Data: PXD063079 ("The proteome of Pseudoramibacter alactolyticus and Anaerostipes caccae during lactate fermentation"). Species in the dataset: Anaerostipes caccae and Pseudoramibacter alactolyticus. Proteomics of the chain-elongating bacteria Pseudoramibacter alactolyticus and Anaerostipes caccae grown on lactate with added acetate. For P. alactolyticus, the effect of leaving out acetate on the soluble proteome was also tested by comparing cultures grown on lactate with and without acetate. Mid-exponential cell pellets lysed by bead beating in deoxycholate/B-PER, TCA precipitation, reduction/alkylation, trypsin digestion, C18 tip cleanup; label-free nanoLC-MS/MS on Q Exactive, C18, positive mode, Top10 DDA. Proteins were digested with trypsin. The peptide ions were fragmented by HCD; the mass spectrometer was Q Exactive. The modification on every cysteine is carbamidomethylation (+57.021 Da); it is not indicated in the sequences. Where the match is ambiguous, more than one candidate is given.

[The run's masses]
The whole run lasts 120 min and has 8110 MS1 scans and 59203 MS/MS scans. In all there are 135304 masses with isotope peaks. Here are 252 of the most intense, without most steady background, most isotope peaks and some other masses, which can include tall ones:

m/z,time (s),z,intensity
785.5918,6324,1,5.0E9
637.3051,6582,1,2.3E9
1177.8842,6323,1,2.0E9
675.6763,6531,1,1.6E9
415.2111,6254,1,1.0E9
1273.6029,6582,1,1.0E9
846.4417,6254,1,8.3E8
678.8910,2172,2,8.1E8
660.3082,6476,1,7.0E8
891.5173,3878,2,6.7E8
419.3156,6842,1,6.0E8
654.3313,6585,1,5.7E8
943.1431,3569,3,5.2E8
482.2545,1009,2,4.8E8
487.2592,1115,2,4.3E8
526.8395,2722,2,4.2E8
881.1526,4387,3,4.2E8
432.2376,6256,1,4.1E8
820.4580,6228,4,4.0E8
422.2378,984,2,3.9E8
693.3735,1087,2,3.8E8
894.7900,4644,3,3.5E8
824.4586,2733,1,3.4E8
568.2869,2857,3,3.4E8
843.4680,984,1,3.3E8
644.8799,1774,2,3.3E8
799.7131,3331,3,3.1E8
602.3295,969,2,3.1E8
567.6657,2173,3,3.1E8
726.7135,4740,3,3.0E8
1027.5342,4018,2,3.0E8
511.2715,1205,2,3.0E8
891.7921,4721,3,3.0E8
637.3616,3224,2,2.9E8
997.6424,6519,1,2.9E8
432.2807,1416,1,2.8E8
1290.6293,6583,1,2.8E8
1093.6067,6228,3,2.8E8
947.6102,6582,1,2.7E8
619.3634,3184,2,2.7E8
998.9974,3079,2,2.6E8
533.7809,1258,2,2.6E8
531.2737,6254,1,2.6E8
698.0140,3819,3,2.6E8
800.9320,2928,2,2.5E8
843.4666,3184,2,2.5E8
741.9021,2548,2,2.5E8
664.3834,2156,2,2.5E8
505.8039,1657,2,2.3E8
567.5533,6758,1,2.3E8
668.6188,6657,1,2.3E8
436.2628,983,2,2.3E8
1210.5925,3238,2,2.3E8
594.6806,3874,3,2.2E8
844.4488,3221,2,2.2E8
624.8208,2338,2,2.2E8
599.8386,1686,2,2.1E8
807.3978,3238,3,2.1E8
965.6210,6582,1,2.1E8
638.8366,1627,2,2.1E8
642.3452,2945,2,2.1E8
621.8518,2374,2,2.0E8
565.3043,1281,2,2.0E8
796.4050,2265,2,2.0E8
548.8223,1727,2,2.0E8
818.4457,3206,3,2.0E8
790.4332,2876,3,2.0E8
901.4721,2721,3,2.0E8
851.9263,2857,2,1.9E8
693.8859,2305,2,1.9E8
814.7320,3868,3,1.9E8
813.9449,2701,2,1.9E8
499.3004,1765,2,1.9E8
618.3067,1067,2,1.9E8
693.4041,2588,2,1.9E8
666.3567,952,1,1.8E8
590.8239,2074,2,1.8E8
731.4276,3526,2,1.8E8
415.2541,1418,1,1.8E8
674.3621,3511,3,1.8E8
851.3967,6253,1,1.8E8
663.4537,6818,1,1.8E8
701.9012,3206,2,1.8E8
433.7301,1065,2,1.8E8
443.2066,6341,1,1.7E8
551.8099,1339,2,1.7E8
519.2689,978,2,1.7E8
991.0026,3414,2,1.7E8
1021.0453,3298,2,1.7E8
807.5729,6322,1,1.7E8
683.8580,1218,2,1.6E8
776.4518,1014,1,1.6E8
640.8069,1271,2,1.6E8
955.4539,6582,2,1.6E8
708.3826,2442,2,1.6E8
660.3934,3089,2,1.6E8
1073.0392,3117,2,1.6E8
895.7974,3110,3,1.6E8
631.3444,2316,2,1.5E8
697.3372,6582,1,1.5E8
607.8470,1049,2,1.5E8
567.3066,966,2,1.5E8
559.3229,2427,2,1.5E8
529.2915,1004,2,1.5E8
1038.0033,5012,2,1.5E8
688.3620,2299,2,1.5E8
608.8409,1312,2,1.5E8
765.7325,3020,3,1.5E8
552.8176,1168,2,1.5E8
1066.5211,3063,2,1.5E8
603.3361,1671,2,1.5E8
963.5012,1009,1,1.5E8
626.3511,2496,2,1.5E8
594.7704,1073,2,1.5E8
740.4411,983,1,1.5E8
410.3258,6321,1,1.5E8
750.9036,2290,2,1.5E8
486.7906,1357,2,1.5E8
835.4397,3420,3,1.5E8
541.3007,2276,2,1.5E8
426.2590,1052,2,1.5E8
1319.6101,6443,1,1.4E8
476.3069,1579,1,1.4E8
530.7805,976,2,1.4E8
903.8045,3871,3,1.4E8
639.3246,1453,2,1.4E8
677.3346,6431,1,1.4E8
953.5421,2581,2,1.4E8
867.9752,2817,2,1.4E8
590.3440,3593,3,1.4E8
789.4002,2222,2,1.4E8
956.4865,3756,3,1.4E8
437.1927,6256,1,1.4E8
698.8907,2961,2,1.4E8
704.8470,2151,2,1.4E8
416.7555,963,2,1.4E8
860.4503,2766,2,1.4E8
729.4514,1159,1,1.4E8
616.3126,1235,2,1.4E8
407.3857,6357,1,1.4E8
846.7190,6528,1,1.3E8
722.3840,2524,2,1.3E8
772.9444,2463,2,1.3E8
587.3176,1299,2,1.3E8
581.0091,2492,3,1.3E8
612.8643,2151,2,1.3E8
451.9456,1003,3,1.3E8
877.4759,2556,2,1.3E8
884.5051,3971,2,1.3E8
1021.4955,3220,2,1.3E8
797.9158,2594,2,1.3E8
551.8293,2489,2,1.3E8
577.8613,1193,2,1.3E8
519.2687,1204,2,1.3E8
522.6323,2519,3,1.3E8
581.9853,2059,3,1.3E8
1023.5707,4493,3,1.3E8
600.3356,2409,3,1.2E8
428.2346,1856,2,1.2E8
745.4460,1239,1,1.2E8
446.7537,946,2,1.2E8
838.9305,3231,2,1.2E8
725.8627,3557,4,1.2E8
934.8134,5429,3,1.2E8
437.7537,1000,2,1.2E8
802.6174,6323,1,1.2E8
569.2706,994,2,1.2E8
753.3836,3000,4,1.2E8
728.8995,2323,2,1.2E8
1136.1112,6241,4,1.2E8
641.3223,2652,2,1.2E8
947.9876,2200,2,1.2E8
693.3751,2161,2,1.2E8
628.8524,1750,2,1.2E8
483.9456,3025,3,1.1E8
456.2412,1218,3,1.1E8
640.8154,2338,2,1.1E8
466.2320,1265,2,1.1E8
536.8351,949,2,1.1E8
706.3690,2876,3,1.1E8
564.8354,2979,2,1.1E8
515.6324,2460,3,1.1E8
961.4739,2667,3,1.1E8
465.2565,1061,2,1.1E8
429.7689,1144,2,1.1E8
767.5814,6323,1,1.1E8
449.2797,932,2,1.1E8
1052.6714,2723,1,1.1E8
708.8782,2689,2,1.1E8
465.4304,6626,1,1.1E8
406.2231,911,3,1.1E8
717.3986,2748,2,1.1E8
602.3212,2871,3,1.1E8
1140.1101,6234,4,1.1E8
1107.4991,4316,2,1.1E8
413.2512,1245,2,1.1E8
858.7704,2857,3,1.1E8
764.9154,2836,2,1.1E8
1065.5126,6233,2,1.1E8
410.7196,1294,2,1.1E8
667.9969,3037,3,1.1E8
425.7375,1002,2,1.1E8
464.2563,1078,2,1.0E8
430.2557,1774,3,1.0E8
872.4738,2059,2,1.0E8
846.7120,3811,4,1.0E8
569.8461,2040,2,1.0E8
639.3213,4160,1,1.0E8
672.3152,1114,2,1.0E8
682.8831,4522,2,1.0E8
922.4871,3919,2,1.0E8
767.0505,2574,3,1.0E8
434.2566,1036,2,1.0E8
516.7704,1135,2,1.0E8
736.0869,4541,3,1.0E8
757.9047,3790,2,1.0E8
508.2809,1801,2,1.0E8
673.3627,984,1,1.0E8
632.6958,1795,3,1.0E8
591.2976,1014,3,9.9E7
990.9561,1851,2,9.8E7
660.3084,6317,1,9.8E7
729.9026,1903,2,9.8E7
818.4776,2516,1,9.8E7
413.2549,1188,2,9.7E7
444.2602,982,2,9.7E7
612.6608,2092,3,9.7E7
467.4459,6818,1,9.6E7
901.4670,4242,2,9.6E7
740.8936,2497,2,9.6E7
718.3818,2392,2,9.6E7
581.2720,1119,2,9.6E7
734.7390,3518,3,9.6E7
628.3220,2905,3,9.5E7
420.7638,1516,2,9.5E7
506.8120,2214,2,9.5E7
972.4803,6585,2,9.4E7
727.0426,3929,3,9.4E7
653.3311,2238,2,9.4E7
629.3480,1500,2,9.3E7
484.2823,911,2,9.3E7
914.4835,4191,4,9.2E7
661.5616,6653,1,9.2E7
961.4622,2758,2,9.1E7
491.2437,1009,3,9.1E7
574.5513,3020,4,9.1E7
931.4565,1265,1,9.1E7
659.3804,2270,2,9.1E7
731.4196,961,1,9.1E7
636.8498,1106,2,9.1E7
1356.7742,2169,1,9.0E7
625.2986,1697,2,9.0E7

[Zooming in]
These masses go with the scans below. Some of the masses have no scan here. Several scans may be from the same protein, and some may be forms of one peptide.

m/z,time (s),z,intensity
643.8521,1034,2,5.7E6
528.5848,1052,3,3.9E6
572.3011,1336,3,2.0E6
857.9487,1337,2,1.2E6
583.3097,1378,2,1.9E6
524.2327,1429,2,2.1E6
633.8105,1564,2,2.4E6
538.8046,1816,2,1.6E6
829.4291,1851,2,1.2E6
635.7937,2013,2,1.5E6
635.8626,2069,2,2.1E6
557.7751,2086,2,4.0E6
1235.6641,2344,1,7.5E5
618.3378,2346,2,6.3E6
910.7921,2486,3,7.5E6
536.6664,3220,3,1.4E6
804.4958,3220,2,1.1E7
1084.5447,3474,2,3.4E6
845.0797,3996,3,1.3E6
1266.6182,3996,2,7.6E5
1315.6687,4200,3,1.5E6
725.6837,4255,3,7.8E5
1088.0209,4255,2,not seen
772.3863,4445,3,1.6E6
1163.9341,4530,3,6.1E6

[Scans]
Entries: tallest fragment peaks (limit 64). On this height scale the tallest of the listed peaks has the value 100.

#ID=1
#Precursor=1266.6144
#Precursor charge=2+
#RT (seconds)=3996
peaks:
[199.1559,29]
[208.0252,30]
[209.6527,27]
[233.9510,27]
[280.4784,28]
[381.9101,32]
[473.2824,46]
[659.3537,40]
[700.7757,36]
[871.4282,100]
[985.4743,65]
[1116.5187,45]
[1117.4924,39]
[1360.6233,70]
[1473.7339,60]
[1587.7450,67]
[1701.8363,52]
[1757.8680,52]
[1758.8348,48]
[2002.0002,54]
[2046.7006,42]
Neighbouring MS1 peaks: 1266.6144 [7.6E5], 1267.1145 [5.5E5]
Match: SLTDNPFGLNLMLMNPDADNIAR, very strong
Protein: Probable nitronate monooxygenase (HMP0721_1675, E6MHX0)
Assignments: 473.2824 -> y4; 659.3537 -> y6; 871.4282 -> y8; 985.4743 -> y9; 1116.5187 -> y10; 1360.6233 -> y12; 1473.7339 -> y13; 1587.7450 -> y14; 1757.8680 -> y16; 2002.0002 -> y18; 1758.8348 -> b16

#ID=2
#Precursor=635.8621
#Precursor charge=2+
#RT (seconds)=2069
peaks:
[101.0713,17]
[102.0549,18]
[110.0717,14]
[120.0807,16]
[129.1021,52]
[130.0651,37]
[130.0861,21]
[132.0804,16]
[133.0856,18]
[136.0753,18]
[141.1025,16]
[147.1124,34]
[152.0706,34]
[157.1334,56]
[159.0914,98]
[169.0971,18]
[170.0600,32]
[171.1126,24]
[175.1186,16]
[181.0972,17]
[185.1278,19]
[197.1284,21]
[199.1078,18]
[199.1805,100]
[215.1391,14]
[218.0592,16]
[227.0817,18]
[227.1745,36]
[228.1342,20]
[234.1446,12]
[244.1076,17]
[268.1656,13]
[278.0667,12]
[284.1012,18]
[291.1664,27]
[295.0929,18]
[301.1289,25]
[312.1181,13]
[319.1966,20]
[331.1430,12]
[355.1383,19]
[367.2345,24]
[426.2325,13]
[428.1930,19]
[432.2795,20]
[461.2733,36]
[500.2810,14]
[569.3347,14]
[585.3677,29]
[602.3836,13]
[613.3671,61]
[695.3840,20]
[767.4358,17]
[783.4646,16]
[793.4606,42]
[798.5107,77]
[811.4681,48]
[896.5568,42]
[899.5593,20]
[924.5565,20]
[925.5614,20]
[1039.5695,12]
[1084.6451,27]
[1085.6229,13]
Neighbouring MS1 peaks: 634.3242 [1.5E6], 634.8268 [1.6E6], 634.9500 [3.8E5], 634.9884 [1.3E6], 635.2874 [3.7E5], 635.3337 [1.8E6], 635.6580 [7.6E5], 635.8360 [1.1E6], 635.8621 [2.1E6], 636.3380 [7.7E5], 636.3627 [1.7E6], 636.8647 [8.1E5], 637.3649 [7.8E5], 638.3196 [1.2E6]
Match: WGGATPVAVITAK, very strong
Protein: G5 domain protein (HMP0721_0569, E6MEY6)
Assignments: 147.1124 -> y1; 319.1966 -> y3; 432.2795 -> y4; 602.3836 -> y6; 798.5107 -> y8; 899.5593 -> y9; 1084.6451 -> y12; 244.1076 -> b2; 301.1289 -> b3; 129.1021 -> y1-H2O; 130.0861 -> y1-NH3; 585.3677 -> y6-NH3; 268.1656 -> internal-PVA; 367.2345 -> internal-PVAV; 159.0914 -> imm. W

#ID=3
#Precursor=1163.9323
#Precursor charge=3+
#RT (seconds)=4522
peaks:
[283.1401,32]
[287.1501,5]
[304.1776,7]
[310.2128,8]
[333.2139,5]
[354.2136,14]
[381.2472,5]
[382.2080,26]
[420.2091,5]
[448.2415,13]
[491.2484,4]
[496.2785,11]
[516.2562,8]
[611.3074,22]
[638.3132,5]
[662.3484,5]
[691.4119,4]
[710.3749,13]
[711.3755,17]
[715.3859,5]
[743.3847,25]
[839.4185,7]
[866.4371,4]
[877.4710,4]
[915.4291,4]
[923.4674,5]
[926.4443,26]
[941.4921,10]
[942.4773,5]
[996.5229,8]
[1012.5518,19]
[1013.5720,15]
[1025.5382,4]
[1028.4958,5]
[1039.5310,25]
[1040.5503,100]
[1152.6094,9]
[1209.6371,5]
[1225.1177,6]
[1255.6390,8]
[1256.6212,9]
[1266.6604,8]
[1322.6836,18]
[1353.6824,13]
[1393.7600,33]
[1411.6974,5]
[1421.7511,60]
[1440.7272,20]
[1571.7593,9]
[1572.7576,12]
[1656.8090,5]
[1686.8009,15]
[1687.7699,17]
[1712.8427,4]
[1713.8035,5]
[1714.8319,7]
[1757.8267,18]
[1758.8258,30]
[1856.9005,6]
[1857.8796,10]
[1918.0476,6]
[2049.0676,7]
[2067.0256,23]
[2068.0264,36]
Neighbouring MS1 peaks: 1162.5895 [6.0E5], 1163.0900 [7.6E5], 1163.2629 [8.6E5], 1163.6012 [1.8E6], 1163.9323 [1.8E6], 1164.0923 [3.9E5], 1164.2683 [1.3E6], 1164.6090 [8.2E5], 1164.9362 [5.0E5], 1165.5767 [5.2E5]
Match: FRPDNLPTVPANVPLVADMSSNILSEVYDVSK with an M+2 precursor, very strong
Protein: Phosphoserine aminotransferase (serC, E6MGE5)
Assignments: 333.2139 -> y3; 448.2415 -> y4; 611.3074 -> y5; 710.3749 -> y6; 839.4185 -> y7; 420.2091 -> y7 2+; 926.4443 -> y8; 1039.5310 -> y9; 1152.6094 -> y10; 1266.6604 -> y11; 1353.6824 -> y12; 1440.7272 -> y13; 1571.7593 -> y14; 1686.8009 -> y15; 1757.8267 -> y16; 1856.9005 -> y17; 2067.0256 -> y19; 304.1776 -> b2; 516.2562 -> b4; 743.3847 -> b6; 941.4921 -> b8; 1040.5503 -> b9; 1322.6836 -> b12; 1421.7511 -> b13; 711.3755 -> b13 2+; 1225.1177 -> b23 2+; 287.1501 -> b2-NH3; 923.4674 -> b8-H2O; 715.3859 -> a6; 1012.5518 -> a9; 1393.7600 -> a13; 283.1401 -> internal-PAN; 310.2128 -> internal-VPL; 381.2472 -> internal-PLVA; 382.2080 -> internal-VPAN; 496.2785 -> internal-PLVAD; 638.3132 -> internal-PDNLPT; 1572.7576 -> y14 M+1; 1758.8258 -> y16 M+1; 2068.0264 -> y19 M+1

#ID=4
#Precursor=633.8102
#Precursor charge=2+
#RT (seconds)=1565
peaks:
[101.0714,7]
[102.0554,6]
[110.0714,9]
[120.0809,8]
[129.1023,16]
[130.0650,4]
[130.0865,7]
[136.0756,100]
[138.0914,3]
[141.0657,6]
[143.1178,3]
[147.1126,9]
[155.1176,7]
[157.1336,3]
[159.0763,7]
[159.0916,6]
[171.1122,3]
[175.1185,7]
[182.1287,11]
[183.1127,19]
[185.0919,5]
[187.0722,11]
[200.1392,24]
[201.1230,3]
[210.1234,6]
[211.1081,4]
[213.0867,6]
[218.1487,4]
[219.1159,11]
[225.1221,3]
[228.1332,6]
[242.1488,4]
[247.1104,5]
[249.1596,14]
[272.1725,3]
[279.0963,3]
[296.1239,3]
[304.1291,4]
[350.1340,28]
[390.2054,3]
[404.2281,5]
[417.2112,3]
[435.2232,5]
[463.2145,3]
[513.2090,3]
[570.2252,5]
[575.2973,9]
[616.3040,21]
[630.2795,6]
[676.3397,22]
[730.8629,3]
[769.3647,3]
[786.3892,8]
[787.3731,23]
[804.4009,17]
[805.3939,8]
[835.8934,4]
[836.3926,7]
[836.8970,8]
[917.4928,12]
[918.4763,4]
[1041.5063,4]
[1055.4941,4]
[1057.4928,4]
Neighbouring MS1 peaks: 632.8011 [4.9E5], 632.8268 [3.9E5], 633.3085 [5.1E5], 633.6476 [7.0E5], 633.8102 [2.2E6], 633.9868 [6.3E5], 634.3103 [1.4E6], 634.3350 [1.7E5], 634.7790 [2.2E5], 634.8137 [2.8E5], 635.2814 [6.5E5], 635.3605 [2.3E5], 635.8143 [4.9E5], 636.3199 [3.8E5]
Match: ADYIQTGNWAK, very strong
Protein: Phosphoserine aminotransferase (serC, E6MGE5)
Assignments: 147.1126 -> y1; 218.1487 -> y2; 404.2281 -> y3; 575.2973 -> y5; 676.3397 -> y6; 804.4009 -> y7; 917.4928 -> y8; 187.0722 -> b2; 350.1340 -> b3; 463.2145 -> b4; 129.1023 -> y1-H2O; 130.0865 -> y1-NH3; 200.1392 -> y2-H2O; 201.1230 -> y2-NH3; 786.3892 -> y7-H2O; 787.3731 -> y7-NH3; 159.0763 -> a2; 435.2232 -> a4; 242.1488 -> internal-IQ; 279.0963 -> internal-DY; 101.0714 -> imm. Q; 136.0756 -> imm. Y; 159.0916 -> imm. W

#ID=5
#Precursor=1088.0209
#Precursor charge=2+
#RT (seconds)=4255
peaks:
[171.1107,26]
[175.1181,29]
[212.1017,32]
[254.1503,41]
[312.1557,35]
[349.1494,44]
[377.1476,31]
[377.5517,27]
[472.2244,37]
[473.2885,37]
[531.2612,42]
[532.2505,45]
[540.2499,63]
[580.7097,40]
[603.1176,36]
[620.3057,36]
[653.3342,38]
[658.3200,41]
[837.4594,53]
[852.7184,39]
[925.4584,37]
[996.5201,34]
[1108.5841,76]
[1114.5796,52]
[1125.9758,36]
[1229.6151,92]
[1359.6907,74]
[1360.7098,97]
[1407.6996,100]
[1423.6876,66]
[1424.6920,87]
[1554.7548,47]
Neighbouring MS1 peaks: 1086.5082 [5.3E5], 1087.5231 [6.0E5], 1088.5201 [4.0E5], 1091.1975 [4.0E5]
Match: ASIYNAMPM[Oxidation]AGVDALIDFMK with an M+1 precursor, weak; or ASIYNAM[Oxidation]PMAGVDALIDFMK with an M+1 precursor, very weak
Localization is not certain.
Protein: Phosphoserine aminotransferase (serC, E6MGE5)
Assignments under the best match: 540.2499 -> y4; 653.3342 -> y5; 837.4594 -> y7; 1108.5841 -> y10; 1423.6876 -> y13; 1554.7548 -> y14; 620.3057 -> b6; 254.1503 -> b3-H2O; 531.2612 -> b5-H2O; 532.2505 -> b5-NH3; 349.1494 -> internal-YNA; 472.2244 -> internal-PM[Oxidation]AGV; 1424.6920 -> y13 M+1

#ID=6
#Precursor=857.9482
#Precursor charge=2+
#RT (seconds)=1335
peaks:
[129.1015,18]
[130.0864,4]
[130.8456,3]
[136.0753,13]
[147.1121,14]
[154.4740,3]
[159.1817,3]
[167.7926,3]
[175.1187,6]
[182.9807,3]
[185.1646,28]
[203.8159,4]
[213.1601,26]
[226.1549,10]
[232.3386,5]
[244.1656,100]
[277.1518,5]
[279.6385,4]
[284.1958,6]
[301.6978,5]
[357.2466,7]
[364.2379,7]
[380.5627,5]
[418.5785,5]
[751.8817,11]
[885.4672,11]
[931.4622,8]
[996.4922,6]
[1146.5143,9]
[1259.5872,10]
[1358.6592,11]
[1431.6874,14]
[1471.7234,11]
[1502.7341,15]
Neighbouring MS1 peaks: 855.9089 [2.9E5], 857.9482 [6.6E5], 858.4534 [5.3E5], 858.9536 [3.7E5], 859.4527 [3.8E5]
Match: VIASSEDKTYTYIPK, very strong
Protein: Phosphoserine aminotransferase (serC, E6MGE5)
Assignments: 147.1121 -> y1; 244.1656 -> y2; 357.2466 -> y3; 885.4672 -> y7; 1431.6874 -> y12; 1502.7341 -> y13; 751.8817 -> y13 2+; 213.1601 -> b2; 284.1958 -> b3; 931.4622 -> b9; 1358.6592 -> b12; 1471.7234 -> b13; 129.1015 -> y1-H2O; 130.0864 -> y1-NH3; 226.1549 -> y2-H2O; 185.1646 -> a2; 277.1518 -> internal-YI; 136.0753 -> imm. Y

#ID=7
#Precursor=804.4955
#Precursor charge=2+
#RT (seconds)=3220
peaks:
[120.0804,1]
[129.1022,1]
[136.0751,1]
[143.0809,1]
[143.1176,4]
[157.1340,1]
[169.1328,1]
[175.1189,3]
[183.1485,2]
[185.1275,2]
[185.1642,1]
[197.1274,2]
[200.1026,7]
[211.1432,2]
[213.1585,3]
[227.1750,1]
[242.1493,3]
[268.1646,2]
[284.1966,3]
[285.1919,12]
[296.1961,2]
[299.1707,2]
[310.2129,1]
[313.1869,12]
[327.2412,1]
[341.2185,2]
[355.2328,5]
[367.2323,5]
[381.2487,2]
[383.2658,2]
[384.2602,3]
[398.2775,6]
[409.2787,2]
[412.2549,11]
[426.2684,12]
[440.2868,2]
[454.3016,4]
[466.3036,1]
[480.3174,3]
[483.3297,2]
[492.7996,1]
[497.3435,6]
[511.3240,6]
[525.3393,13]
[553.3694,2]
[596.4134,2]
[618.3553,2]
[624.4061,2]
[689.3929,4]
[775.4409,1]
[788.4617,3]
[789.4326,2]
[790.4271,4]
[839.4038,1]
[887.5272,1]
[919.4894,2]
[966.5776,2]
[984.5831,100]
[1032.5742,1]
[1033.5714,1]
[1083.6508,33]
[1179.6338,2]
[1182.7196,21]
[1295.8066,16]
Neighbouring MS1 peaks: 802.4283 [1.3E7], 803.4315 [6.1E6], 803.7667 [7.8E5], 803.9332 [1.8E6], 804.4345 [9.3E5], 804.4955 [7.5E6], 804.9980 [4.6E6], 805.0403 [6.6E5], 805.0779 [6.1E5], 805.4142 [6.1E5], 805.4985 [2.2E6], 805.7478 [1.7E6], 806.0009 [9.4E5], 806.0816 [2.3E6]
Match: AAGILVVPVVASATLAR, very strong
Protein: Probable nitronate monooxygenase (HMP0721_1675, E6MHX0)
Assignments: 175.1189 -> y1; 618.3553 -> y6; 689.3929 -> y7; 788.4617 -> y8; 887.5272 -> y9; 984.5831 -> y10; 492.7996 -> y10 2+; 1083.6508 -> y11; 1182.7196 -> y12; 1295.8066 -> y13; 143.0809 -> b2; 200.1026 -> b3; 313.1869 -> b4; 426.2684 -> b5; 525.3393 -> b6; 624.4061 -> b7; 966.5776 -> y10-H2O; 285.1919 -> a4; 398.2775 -> a5; 497.3435 -> a6; 596.4134 -> a7; 157.1340 -> internal-LA-CO; 169.1328 -> internal-VP-CO; 185.1275 -> internal-LA; 185.1642 -> internal-LV-CO; 197.1274 -> internal-VP; 213.1585 -> internal-LV; 227.1750 -> internal-IL; 242.1493 -> internal-AGI; 284.1966 -> internal-GIL; 296.1961 -> internal-VVP; 355.2328 -> internal-AGIL; 367.2323 -> internal-PVVA; 383.2658 -> internal-GILV; 409.2787 -> internal-LVVP

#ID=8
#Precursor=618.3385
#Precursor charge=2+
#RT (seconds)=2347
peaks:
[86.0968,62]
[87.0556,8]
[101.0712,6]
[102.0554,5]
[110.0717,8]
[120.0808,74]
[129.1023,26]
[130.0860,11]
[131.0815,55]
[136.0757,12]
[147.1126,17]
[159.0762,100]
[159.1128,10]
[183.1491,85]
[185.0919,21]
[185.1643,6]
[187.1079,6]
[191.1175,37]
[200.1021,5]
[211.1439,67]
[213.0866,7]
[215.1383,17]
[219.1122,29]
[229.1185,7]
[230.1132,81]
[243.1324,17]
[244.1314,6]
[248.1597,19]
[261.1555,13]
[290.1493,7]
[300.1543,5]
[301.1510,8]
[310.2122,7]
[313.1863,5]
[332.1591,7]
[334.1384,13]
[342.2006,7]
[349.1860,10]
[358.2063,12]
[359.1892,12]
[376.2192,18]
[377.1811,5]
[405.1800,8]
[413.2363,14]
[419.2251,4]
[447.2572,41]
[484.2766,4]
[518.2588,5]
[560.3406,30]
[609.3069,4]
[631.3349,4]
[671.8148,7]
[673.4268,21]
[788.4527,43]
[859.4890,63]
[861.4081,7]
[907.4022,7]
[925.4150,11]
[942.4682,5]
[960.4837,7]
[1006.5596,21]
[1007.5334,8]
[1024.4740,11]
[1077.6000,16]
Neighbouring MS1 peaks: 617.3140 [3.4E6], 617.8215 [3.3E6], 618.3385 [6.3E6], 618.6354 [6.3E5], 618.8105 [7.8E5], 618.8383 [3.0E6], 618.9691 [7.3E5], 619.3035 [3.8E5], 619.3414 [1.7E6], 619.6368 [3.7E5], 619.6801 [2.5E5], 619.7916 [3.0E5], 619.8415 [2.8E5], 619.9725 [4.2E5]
Match: SAAFADILAQTK, very strong
Protein: Phosphoserine aminotransferase (serC, E6MGE5)
Assignments: 147.1126 -> y1; 248.1597 -> y2; 376.2192 -> y3; 447.2572 -> y4; 560.3406 -> y5; 673.4268 -> y6; 788.4527 -> y7; 859.4890 -> y8; 1006.5596 -> y9; 1077.6000 -> y10; 159.0762 -> b2; 230.1132 -> b3; 377.1811 -> b4; 129.1023 -> y1-H2O; 130.0860 -> y1-NH3; 358.2063 -> y3-H2O; 359.1892 -> y3-NH3; 131.0815 -> a2; 349.1860 -> a4; 191.1175 -> internal-AF-CO; 200.1021 -> internal-AQ; 219.1122 -> internal-AF; 229.1185 -> internal-DI; 290.1493 -> internal-AAF; 300.1543 -> internal-ADI; 301.1510 -> internal-AQT; 313.1863 -> internal-LAQ; 334.1384 -> internal-FAD; 342.2006 -> internal-DIL; 405.1800 -> internal-AFAD; 413.2363 -> internal-ADIL; 86.0968 -> imm. L/I; 101.0712 -> imm. Q; 120.0808 -> imm. F

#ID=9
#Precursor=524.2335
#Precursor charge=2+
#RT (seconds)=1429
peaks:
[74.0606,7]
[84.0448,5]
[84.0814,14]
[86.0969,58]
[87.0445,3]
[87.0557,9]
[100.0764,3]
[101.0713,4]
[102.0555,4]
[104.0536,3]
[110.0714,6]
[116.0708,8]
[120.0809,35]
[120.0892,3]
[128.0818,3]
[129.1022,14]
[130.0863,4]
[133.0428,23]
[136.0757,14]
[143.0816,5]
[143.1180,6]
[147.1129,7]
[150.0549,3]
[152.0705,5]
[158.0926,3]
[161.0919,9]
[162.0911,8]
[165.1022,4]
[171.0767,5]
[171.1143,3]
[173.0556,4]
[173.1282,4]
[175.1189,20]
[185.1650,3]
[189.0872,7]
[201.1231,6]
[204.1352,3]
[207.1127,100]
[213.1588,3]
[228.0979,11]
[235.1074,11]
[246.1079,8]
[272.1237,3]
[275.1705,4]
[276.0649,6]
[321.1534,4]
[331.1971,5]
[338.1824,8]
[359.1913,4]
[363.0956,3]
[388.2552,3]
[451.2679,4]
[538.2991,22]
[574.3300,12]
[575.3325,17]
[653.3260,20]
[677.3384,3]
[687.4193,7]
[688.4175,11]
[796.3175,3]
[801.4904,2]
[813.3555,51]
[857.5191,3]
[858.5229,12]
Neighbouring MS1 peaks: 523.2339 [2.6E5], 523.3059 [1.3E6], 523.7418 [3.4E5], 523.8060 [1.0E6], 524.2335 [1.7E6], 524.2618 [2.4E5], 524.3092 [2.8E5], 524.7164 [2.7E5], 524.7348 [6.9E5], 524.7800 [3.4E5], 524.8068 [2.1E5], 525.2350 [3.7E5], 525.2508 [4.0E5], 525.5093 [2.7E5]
Match: SFCDSLYR, very strong
Protein: Uncharacterized protein (HMP0721_1224, E6MGU1)
Assignments: 175.1189 -> y1; 338.1824 -> y2; 451.2679 -> y3; 538.2991 -> y4; 653.3260 -> y5; 813.3555 -> y6; 235.1074 -> b2; 158.0926 -> y1-NH3; 321.1534 -> y2-NH3; 207.1127 -> a2; 173.1282 -> internal-SL-CO; 201.1231 -> internal-SL; 276.0649 -> internal-CD; 363.0956 -> internal-CDS; 86.0969 -> imm. L/I; 120.0809 -> imm. F; 133.0428 -> imm. C(cam); 136.0757 -> imm. Y

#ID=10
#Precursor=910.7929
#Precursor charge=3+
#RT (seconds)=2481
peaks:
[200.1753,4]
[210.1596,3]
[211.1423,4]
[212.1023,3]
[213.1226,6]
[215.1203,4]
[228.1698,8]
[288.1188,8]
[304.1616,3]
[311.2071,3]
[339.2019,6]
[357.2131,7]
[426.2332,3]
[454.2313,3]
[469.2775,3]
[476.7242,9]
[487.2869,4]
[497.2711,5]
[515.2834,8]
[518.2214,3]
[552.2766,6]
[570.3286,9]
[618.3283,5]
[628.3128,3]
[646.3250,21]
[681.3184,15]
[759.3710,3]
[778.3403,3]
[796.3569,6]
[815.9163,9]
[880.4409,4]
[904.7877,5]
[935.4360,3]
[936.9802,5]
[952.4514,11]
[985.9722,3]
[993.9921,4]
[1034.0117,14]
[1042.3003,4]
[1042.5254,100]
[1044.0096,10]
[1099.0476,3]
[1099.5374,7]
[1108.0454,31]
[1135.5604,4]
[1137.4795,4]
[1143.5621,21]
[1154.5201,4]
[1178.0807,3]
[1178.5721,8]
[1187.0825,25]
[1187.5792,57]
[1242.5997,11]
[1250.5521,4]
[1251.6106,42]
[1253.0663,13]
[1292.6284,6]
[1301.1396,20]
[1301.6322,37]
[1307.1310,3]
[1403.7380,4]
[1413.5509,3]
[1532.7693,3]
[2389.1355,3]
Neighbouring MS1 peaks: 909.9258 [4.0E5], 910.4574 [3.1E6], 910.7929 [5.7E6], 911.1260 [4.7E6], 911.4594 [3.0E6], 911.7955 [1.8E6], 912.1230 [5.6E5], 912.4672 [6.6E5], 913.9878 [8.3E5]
Match: no peptide assigned

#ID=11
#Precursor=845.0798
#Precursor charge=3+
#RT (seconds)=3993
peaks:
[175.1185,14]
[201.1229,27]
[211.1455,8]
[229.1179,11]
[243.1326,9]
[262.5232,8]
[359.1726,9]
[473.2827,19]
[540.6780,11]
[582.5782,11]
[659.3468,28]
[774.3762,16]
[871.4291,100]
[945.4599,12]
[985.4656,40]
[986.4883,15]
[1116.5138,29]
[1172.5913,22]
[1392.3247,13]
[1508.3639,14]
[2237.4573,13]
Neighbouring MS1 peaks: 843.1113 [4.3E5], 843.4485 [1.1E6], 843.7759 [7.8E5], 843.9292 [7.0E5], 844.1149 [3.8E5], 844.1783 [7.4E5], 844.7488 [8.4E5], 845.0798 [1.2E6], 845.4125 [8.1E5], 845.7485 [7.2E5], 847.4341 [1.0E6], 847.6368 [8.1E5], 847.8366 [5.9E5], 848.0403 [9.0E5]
Match: SLTDNPFGLNLMLMNPDADNIAR with an M+1 precursor, strong
Protein: Probable nitronate monooxygenase (HMP0721_1675, E6MHX0)
Assignments: 175.1185 -> y1; 473.2827 -> y4; 659.3468 -> y6; 774.3762 -> y7; 871.4291 -> y8; 985.4656 -> y9; 1116.5138 -> y10; 201.1229 -> b2; 945.4599 -> b9; 1172.5913 -> b11; 359.1726 -> internal-NPF

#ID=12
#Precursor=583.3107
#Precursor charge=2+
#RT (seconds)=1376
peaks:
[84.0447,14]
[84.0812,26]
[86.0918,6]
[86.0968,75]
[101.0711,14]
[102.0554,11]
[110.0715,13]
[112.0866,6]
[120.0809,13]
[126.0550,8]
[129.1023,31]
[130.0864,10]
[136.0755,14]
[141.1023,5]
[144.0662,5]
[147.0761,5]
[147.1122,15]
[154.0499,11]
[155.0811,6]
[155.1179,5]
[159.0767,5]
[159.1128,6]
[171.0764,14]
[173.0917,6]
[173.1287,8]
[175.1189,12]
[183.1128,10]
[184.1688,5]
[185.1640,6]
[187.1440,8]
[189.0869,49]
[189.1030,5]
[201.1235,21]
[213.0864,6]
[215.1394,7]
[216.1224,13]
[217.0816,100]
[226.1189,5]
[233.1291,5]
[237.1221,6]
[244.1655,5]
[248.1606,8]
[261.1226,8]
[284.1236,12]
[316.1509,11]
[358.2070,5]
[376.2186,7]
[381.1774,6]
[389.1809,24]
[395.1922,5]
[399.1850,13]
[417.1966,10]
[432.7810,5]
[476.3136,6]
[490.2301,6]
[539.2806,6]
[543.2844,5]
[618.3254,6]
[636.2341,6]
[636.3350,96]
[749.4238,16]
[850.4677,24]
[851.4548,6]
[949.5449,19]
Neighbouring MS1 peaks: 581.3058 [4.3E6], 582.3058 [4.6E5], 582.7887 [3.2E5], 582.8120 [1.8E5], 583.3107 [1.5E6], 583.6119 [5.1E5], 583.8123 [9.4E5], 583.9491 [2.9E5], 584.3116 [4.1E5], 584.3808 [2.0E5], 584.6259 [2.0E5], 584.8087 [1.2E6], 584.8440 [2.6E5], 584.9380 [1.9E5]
Match: SEVTLPYQTK, very strong
Protein: G5 domain protein (HMP0721_0569, E6MEY6)
Assignments: 147.1122 -> y1; 248.1606 -> y2; 376.2186 -> y3; 539.2806 -> y4; 636.3350 -> y5; 749.4238 -> y6; 850.4677 -> y7; 949.5449 -> y8; 217.0816 -> b2; 316.1509 -> b3; 417.1966 -> b4; 129.1023 -> y1-H2O; 130.0864 -> y1-NH3; 358.2070 -> y3-H2O; 618.3254 -> y5-H2O; 399.1850 -> b4-H2O; 189.0869 -> a2; 173.1287 -> internal-VT-CO; 183.1128 -> internal-VT-H2O; 187.1440 -> internal-TL-CO; 201.1235 -> internal-VT; 215.1394 -> internal-TL; 233.1291 -> internal-PY-CO; 261.1226 -> internal-PY; 389.1809 -> internal-PYQ; 490.2301 -> internal-PYQT; 84.0447 -> imm. E-H2O; 84.0812 -> imm. K-NH3; 86.0968 -> imm. L/I; 101.0711 -> imm. Q; 102.0554 -> imm. E; 136.0755 -> imm. Y

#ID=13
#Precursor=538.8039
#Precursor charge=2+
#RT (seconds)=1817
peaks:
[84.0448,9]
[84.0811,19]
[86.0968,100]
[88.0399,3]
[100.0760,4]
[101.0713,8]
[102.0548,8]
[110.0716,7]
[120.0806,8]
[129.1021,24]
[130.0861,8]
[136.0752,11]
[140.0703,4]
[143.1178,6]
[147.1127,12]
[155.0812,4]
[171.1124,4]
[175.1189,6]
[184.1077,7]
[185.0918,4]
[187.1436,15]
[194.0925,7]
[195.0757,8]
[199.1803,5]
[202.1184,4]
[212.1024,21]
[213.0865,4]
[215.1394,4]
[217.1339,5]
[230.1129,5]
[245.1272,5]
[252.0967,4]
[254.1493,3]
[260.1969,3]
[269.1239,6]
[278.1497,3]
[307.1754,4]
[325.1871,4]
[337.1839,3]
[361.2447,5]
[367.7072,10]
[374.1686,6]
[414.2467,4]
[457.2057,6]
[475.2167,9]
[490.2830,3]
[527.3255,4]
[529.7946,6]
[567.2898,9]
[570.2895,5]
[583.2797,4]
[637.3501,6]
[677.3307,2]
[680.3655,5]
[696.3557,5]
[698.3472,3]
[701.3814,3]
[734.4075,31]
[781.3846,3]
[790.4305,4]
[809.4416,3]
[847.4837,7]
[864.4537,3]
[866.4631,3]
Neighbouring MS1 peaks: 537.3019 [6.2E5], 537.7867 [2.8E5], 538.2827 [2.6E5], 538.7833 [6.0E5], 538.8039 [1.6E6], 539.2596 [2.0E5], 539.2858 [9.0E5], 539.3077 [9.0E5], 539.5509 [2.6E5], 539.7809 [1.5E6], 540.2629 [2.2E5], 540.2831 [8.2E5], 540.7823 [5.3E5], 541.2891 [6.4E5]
Match: QTIPFETIK, very strong
Protein: G5 domain protein (HMP0721_0569, E6MEY6)
Assignments: 147.1127 -> y1; 260.1969 -> y2; 361.2447 -> y3; 490.2830 -> y4; 637.3501 -> y5; 734.4075 -> y6; 367.7072 -> y6 2+; 847.4837 -> y7; 230.1129 -> b2; 129.1021 -> y1-H2O; 130.0861 -> y1-NH3; 212.1024 -> b2-H2O; 213.0865 -> b2-NH3; 325.1871 -> b3-H2O; 570.2895 -> b5-NH3; 698.3472 -> b6-H2O; 101.0713 -> a1; 202.1184 -> a2; 529.7946 -> parent-H2O 2+; 187.1436 -> internal-TI-CO; 215.1394 -> internal-TI; 217.1339 -> internal-PF-CO; 245.1272 -> internal-PF; 374.1686 -> internal-PFE; 475.2167 -> internal-PFET; 84.0448 -> imm. E-H2O; 84.0811 -> imm. K-NH3; 86.0968 -> imm. L/I; 102.0548 -> imm. E; 120.0806 -> imm. F

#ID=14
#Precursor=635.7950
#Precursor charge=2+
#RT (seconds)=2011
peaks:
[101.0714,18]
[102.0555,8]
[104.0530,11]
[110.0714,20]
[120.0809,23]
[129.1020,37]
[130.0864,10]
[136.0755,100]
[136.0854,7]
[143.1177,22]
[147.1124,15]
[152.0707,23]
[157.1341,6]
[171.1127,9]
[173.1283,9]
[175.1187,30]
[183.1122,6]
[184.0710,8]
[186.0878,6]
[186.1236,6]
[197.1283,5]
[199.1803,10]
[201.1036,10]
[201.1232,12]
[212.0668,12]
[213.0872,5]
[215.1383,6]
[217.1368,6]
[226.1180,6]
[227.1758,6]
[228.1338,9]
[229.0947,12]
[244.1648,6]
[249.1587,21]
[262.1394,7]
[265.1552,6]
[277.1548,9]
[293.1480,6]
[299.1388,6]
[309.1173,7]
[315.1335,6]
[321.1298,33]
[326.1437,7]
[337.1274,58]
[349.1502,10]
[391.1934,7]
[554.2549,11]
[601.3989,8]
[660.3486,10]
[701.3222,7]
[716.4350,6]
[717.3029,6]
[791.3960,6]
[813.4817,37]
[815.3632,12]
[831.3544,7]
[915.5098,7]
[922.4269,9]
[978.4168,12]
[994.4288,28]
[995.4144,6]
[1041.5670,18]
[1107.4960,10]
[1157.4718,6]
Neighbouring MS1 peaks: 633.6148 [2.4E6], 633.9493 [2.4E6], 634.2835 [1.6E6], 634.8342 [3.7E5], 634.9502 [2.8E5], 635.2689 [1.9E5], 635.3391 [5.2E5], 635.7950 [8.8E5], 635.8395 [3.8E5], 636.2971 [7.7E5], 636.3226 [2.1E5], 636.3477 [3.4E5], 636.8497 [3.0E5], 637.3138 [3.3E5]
Match: YGQMMGLDIDK, very strong
Protein: Phosphogluconate dehydrogenase (Decarboxylating), NAD binding domain protein (HMP0721_1573, E6MI40)
Assignments: 147.1124 -> y1; 262.1394 -> y2; 660.3486 -> y6; 791.3960 -> y7; 922.4269 -> y8; 1107.4960 -> y10; 554.2549 -> y10 2+; 349.1502 -> b3; 129.1020 -> y1-H2O; 130.0864 -> y1-NH3; 101.0714 -> imm. Q; 104.0530 -> imm. M; 136.0755 -> imm. Y

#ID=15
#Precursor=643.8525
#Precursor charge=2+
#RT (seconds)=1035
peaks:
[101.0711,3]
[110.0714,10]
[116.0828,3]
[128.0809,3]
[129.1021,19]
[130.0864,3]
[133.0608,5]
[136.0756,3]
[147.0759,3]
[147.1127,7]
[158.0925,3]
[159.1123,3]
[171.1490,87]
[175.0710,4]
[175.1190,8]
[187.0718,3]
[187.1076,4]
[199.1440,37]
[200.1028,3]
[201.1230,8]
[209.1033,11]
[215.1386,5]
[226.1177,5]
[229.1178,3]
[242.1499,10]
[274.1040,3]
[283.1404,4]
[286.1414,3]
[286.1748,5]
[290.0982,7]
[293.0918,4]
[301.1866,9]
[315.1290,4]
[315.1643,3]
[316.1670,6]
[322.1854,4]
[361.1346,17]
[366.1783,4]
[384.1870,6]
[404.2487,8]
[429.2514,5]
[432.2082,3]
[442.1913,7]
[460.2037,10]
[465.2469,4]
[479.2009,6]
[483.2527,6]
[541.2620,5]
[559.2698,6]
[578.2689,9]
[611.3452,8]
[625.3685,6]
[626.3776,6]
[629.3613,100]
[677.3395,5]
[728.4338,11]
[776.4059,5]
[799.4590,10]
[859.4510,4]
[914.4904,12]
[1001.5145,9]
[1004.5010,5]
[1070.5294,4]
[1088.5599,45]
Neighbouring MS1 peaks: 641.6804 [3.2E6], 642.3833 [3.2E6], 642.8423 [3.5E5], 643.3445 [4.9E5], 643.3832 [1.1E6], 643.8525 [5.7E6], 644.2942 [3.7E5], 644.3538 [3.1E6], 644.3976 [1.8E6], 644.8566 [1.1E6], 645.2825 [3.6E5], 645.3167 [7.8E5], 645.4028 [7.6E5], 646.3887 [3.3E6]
Match: VVSSDAVPQGTVK, very strong
Protein: G5 domain protein (HMP0721_0569, E6MEY6)
Assignments: 147.1127 -> y1; 404.2487 -> y4; 629.3613 -> y6; 728.4338 -> y7; 799.4590 -> y8; 914.4904 -> y9; 1001.5145 -> y10; 1088.5599 -> y11; 199.1440 -> b2; 286.1748 -> b3; 559.2698 -> b6; 129.1021 -> y1-H2O; 130.0864 -> y1-NH3; 611.3452 -> y6-H2O; 1070.5294 -> y11-H2O; 541.2620 -> b6-H2O; 171.1490 -> a2; 147.0759 -> internal-SS-CO; 159.1123 -> internal-VS-CO; 175.0710 -> internal-SS; 187.0718 -> internal-DA; 187.1076 -> internal-VS; 201.1230 -> internal-TV; 226.1177 -> internal-PQ; 274.1040 -> internal-SDA; 283.1404 -> internal-PQG; 290.0982 -> internal-SSD; 361.1346 -> internal-SSDA; 384.1870 -> internal-PQGT; 483.2527 -> internal-PQGTV; 101.0711 -> imm. Q

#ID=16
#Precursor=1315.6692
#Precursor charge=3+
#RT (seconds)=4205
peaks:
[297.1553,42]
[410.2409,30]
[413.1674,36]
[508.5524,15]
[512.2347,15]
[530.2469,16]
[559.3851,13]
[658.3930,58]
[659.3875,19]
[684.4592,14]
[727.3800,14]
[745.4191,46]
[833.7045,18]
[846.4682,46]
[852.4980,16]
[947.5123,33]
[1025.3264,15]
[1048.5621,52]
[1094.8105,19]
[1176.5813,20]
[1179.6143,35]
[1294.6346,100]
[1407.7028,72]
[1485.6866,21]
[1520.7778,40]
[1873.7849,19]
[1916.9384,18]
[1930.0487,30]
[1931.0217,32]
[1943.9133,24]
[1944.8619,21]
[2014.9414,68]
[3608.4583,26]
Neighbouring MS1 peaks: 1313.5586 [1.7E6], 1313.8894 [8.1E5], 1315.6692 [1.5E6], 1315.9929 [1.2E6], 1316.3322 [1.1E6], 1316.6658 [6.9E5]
Match: DVESVYFGEEAHPGIIEAAPAGALLIDMTTTSPSLSVR with an M+1 precursor, strong
Protein: Phosphogluconate dehydrogenase (Decarboxylating), NAD binding domain protein (HMP0721_1573, E6MI40)
Assignments: 658.3930 -> y6; 745.4191 -> y7; 846.4682 -> y8; 947.5123 -> y9; 1048.5621 -> y10; 1179.6143 -> y11; 1294.6346 -> y12; 1407.7028 -> y13; 1520.7778 -> y14; 1930.0487 -> y19; 530.2469 -> b5; 1943.9133 -> b18; 2014.9414 -> b19; 413.1674 -> b4-H2O; 512.2347 -> b5-H2O; 297.1553 -> internal-APAG; 410.2409 -> internal-PAGAL

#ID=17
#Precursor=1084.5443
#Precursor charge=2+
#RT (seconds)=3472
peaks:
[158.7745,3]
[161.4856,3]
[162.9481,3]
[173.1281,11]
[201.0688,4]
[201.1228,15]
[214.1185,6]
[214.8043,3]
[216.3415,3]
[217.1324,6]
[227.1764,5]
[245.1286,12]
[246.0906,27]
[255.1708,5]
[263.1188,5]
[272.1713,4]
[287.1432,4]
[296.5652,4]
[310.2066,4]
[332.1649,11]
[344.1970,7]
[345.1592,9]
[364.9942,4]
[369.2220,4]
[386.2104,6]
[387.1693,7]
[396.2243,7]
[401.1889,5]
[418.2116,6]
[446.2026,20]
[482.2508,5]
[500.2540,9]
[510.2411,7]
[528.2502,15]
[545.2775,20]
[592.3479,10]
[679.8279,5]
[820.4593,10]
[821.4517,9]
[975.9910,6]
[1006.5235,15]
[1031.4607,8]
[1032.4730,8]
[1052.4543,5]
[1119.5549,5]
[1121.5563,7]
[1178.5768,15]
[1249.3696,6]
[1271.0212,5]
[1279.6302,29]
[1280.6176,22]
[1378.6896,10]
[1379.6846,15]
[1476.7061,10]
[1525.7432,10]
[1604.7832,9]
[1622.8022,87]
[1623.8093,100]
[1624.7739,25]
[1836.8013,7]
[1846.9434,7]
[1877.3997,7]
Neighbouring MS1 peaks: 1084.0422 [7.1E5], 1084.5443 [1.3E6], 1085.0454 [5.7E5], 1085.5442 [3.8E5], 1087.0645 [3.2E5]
Match: SLMNVPFVTGDADLDAQFVK with an M+1 precursor, very strong
Protein: Phosphoserine aminotransferase (serC, E6MGE5)
Assignments: 592.3479 -> y5; 820.4593 -> y7; 1006.5235 -> y9; 1121.5563 -> y10; 1178.5768 -> y11; 1279.6302 -> y12; 1378.6896 -> y13; 1525.7432 -> y14; 1622.8022 -> y15; 201.1228 -> b2; 332.1649 -> b3; 446.2026 -> b4; 545.2775 -> b5; 1604.7832 -> y15-H2O; 528.2502 -> b5-NH3; 173.1281 -> a2; 418.2116 -> a4; 214.1185 -> internal-NV; 217.1324 -> internal-PF-CO; 245.1286 -> internal-PF; 246.0906 -> internal-MN; 344.1970 -> internal-VPF; 345.1592 -> internal-MNV; 1379.6846 -> y13 M+1; 1623.8093 -> y15 M+1

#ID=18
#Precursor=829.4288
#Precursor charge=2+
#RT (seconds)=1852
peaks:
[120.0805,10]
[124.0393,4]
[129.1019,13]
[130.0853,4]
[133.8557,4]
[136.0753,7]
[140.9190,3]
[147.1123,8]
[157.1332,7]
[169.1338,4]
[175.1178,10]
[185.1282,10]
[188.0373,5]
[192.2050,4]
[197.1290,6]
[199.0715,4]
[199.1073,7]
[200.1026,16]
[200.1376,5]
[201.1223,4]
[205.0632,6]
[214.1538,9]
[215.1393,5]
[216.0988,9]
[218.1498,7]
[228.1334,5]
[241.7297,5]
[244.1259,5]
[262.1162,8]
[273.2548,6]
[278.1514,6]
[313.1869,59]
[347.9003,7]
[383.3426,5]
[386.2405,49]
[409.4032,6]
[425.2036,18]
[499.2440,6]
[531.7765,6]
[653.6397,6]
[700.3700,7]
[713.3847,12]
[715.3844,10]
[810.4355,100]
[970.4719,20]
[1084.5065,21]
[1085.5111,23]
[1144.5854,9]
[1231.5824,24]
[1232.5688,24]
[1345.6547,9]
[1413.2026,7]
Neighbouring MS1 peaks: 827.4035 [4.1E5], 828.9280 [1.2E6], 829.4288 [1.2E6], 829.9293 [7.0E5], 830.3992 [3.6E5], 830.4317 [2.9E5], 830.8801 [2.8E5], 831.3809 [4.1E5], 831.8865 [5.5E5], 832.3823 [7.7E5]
Match: IAQLFNCPPTEPAAK with an M+1 precursor, very strong
Protein: Uncharacterized protein (HMP0721_1224, E6MGU1)
Assignments: 147.1123 -> y1; 218.1498 -> y2; 386.2405 -> y4; 713.3847 -> y7; 810.4355 -> y8; 970.4719 -> y9; 1084.5065 -> y10; 1231.5824 -> y11; 185.1282 -> b2; 313.1869 -> b3; 129.1019 -> y1-H2O; 130.0853 -> y1-NH3; 200.1376 -> y2-H2O; 201.1223 -> y2-NH3; 157.1332 -> a2; 199.1073 -> internal-PT; 200.1026 -> internal-AQ; 262.1162 -> internal-FN; 425.2036 -> internal-PPTE; 120.0805 -> imm. F; 1085.5111 -> y10 M+1

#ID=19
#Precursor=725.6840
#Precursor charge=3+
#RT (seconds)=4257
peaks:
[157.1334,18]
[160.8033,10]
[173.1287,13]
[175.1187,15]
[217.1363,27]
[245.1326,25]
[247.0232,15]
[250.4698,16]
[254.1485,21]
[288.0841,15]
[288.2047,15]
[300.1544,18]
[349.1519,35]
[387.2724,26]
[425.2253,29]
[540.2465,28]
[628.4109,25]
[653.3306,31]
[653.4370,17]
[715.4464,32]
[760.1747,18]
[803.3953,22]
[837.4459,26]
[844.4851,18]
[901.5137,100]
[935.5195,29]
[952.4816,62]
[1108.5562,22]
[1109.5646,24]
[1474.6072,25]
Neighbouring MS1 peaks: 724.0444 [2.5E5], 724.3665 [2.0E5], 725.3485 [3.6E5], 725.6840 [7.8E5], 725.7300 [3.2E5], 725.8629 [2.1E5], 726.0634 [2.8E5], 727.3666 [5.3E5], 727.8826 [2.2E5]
Match: ASIYNAM[Oxidation]PMAGVDALIDFMK with an M+1 precursor, weak; or ASIYNAMPM[Oxidation]AGVDALIDFMK with an M+1 precursor, very weak
Localization is not certain.
Protein: Phosphoserine aminotransferase (serC, E6MGE5)
Assignments under the best match: 425.2253 -> y3; 540.2465 -> y4; 653.3306 -> y5; 837.4459 -> y7; 952.4816 -> y8; 1108.5562 -> y10; 254.1485 -> b3-H2O; 300.1544 -> internal-DAL; 349.1519 -> internal-YNA; 1109.5646 -> y10 M+1

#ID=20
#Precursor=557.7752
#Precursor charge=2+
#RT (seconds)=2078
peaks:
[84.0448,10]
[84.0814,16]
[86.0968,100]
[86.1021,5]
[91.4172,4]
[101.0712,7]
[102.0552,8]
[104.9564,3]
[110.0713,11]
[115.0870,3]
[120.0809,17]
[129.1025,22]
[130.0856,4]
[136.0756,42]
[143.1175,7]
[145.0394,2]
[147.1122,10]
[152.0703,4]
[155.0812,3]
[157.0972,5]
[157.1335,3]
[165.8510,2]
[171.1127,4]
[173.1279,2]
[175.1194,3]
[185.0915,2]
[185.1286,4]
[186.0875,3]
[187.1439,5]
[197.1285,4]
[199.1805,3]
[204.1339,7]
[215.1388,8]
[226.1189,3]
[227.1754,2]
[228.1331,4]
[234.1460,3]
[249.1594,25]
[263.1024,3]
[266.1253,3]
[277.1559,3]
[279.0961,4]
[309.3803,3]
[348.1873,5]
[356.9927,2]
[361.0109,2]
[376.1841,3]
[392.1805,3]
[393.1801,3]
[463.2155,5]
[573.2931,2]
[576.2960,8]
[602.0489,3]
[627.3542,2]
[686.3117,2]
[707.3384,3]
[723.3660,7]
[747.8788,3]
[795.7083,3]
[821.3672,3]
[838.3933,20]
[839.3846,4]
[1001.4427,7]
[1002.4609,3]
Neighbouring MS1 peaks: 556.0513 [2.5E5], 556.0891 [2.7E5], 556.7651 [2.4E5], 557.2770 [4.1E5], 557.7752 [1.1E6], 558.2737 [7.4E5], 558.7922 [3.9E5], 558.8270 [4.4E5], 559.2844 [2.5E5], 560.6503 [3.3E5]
Match: LYDFLDNSK, very strong
Protein: Phosphoserine aminotransferase (serC, E6MGE5)
Assignments: 147.1122 -> y1; 234.1460 -> y2; 348.1873 -> y3; 463.2155 -> y4; 576.2960 -> y5; 723.3660 -> y6; 838.3933 -> y7; 1001.4427 -> y8; 277.1559 -> b2; 392.1805 -> b3; 129.1025 -> y1-H2O; 130.0856 -> y1-NH3; 821.3672 -> y7-NH3; 249.1594 -> a2; 263.1024 -> internal-DF; 279.0961 -> internal-YD; 376.1841 -> internal-DFL; 84.0814 -> imm. K-NH3; 86.0968 -> imm. L/I; 120.0809 -> imm. F; 136.0756 -> imm. Y

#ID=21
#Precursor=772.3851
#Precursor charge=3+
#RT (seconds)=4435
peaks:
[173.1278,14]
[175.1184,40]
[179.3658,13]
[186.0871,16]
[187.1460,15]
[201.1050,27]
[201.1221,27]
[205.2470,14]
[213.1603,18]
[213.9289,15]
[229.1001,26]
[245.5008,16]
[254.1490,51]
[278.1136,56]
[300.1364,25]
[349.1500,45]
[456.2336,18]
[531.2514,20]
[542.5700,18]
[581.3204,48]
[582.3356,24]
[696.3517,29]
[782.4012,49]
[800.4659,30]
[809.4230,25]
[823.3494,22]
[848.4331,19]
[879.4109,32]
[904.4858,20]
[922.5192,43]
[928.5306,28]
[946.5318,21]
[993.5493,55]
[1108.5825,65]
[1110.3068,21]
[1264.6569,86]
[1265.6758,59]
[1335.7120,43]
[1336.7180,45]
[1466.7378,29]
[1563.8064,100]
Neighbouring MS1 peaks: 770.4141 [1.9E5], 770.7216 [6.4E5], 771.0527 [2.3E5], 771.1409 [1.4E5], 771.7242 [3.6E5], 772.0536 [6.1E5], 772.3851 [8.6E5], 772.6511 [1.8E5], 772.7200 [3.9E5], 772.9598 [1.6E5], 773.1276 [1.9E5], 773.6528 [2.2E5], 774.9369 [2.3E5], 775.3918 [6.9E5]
Match: ASIYNAMPMAGVDALIDFMKR with an M+1 precursor, strong
Protein: Phosphoserine aminotransferase (serC, E6MGE5)
Assignments: 175.1184 -> y1; 581.3204 -> y4; 696.3517 -> y5; 809.4230 -> y6; 922.5192 -> y7; 993.5493 -> y8; 1108.5825 -> y9; 1264.6569 -> y11; 1335.7120 -> y12; 1466.7378 -> y13; 1563.8064 -> y14; 782.4012 -> y14 2+; 254.1490 -> b3-H2O; 531.2514 -> b5-H2O; 173.1278 -> internal-SI-CO; 186.0871 -> internal-NA; 201.1050 -> internal-MP-CO; 201.1221 -> internal-SI; 229.1001 -> internal-MP; 278.1136 -> internal-YN; 300.1364 -> internal-AMP; 349.1500 -> internal-YNA; 1336.7180 -> y12 M+1

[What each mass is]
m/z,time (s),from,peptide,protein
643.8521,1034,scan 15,VVSSDAVPQGTVK,G5 domain protein (E6MEY6)
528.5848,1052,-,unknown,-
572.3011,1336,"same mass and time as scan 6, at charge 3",VIASSEDKTYTYIPK,serC
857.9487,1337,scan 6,VIASSEDKTYTYIPK,serC
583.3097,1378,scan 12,SEVTLPYQTK,G5 domain protein (E6MEY6)
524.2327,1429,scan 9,SFCDSLYR,Uncharacterized protein (E6MGU1)
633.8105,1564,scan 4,ADYIQTGNWAK,serC
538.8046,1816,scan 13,QTIPFETIK,G5 domain protein (E6MEY6)
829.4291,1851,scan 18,IAQLFNCPPTEPAAK with an M+1 precursor,Uncharacterized protein (E6MGU1)
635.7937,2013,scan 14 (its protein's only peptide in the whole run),YGQMMGLDIDK,"Phosphogluconate dehydrogenase (Decarboxylating), NAD binding domain protein (E6MI40) (rests on one peptide)"
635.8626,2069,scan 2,WGGATPVAVITAK,G5 domain protein (E6MEY6)
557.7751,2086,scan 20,LYDFLDNSK,serC
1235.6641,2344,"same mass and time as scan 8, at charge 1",SAAFADILAQTK,serC
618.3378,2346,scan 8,SAAFADILAQTK,serC
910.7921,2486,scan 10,unknown,-
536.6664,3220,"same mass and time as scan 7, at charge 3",AAGILVVPVVASATLAR,Probable nitronate monooxygenase (E6MHX0)
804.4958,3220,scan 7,AAGILVVPVVASATLAR,Probable nitronate monooxygenase (E6MHX0)
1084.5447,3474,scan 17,SLMNVPFVTGDADLDAQFVK with an M+1 precursor,serC
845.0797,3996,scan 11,SLTDNPFGLNLMLMNPDADNIAR with an M+1 precursor,Probable nitronate monooxygenase (E6MHX0)
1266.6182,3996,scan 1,SLTDNPFGLNLMLMNPDADNIAR,Probable nitronate monooxygenase (E6MHX0)
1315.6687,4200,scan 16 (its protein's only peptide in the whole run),DVESVYFGEEAHPGIIEAAPAGALLIDMTTTSPSLSVR with an M+1 precursor,"Phosphogluconate dehydrogenase (Decarboxylating), NAD binding domain protein (E6MI40) (rests on one peptide)"
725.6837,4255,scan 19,ASIYNAM[Oxidation]PMAGVDALIDFMK with an M+1 precursor (site uncertain),serC
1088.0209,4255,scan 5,ASIYNAMPM[Oxidation]AGVDALIDFMK with an M+1 precursor (site uncertain),serC
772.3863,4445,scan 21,ASIYNAMPMAGVDALIDFMKR with an M+1 precursor,serC
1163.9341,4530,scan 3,FRPDNLPTVPANVPLVADMSSNILSEVYDVSK with an M+2 precursor,serC

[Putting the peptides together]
- Scans 1, 7 and 11: 2 peptides of Probable nitronate monooxygenase (HMP0721_1675, E6MHX0). These scans cover residues 59-81 and 107-123 of its 311 residues.
- Scans 2, 12, 13 and 15: 4 peptides of G5 domain protein (HMP0721_0569, E6MEY6). These scans cover residues 170-192, 308-316 and 550-562 of its 622 residues.
- Scans 3, 4, 5, 6, 8, 17, 19, 20 and 21: 8 peptides of Phosphoserine aminotransferase (serC, E6MGE5). These scans cover residues 43-54, 94-104, 118-132, 158-189, 277-285, 297-316 and 337-357 of its 362 residues.
- Scans 9 and 18: 2 peptides of Uncharacterized protein (HMP0721_1224, E6MGU1). These scans cover residues 455-462 and 503-517 of its 580 residues.
- Scans 14 and 16: 2 peptides of Phosphogluconate dehydrogenase (Decarboxylating), NAD binding domain protein (HMP0721_1573, E6MI40). These scans cover residues 80-117 and 204-214 of its 312 residues.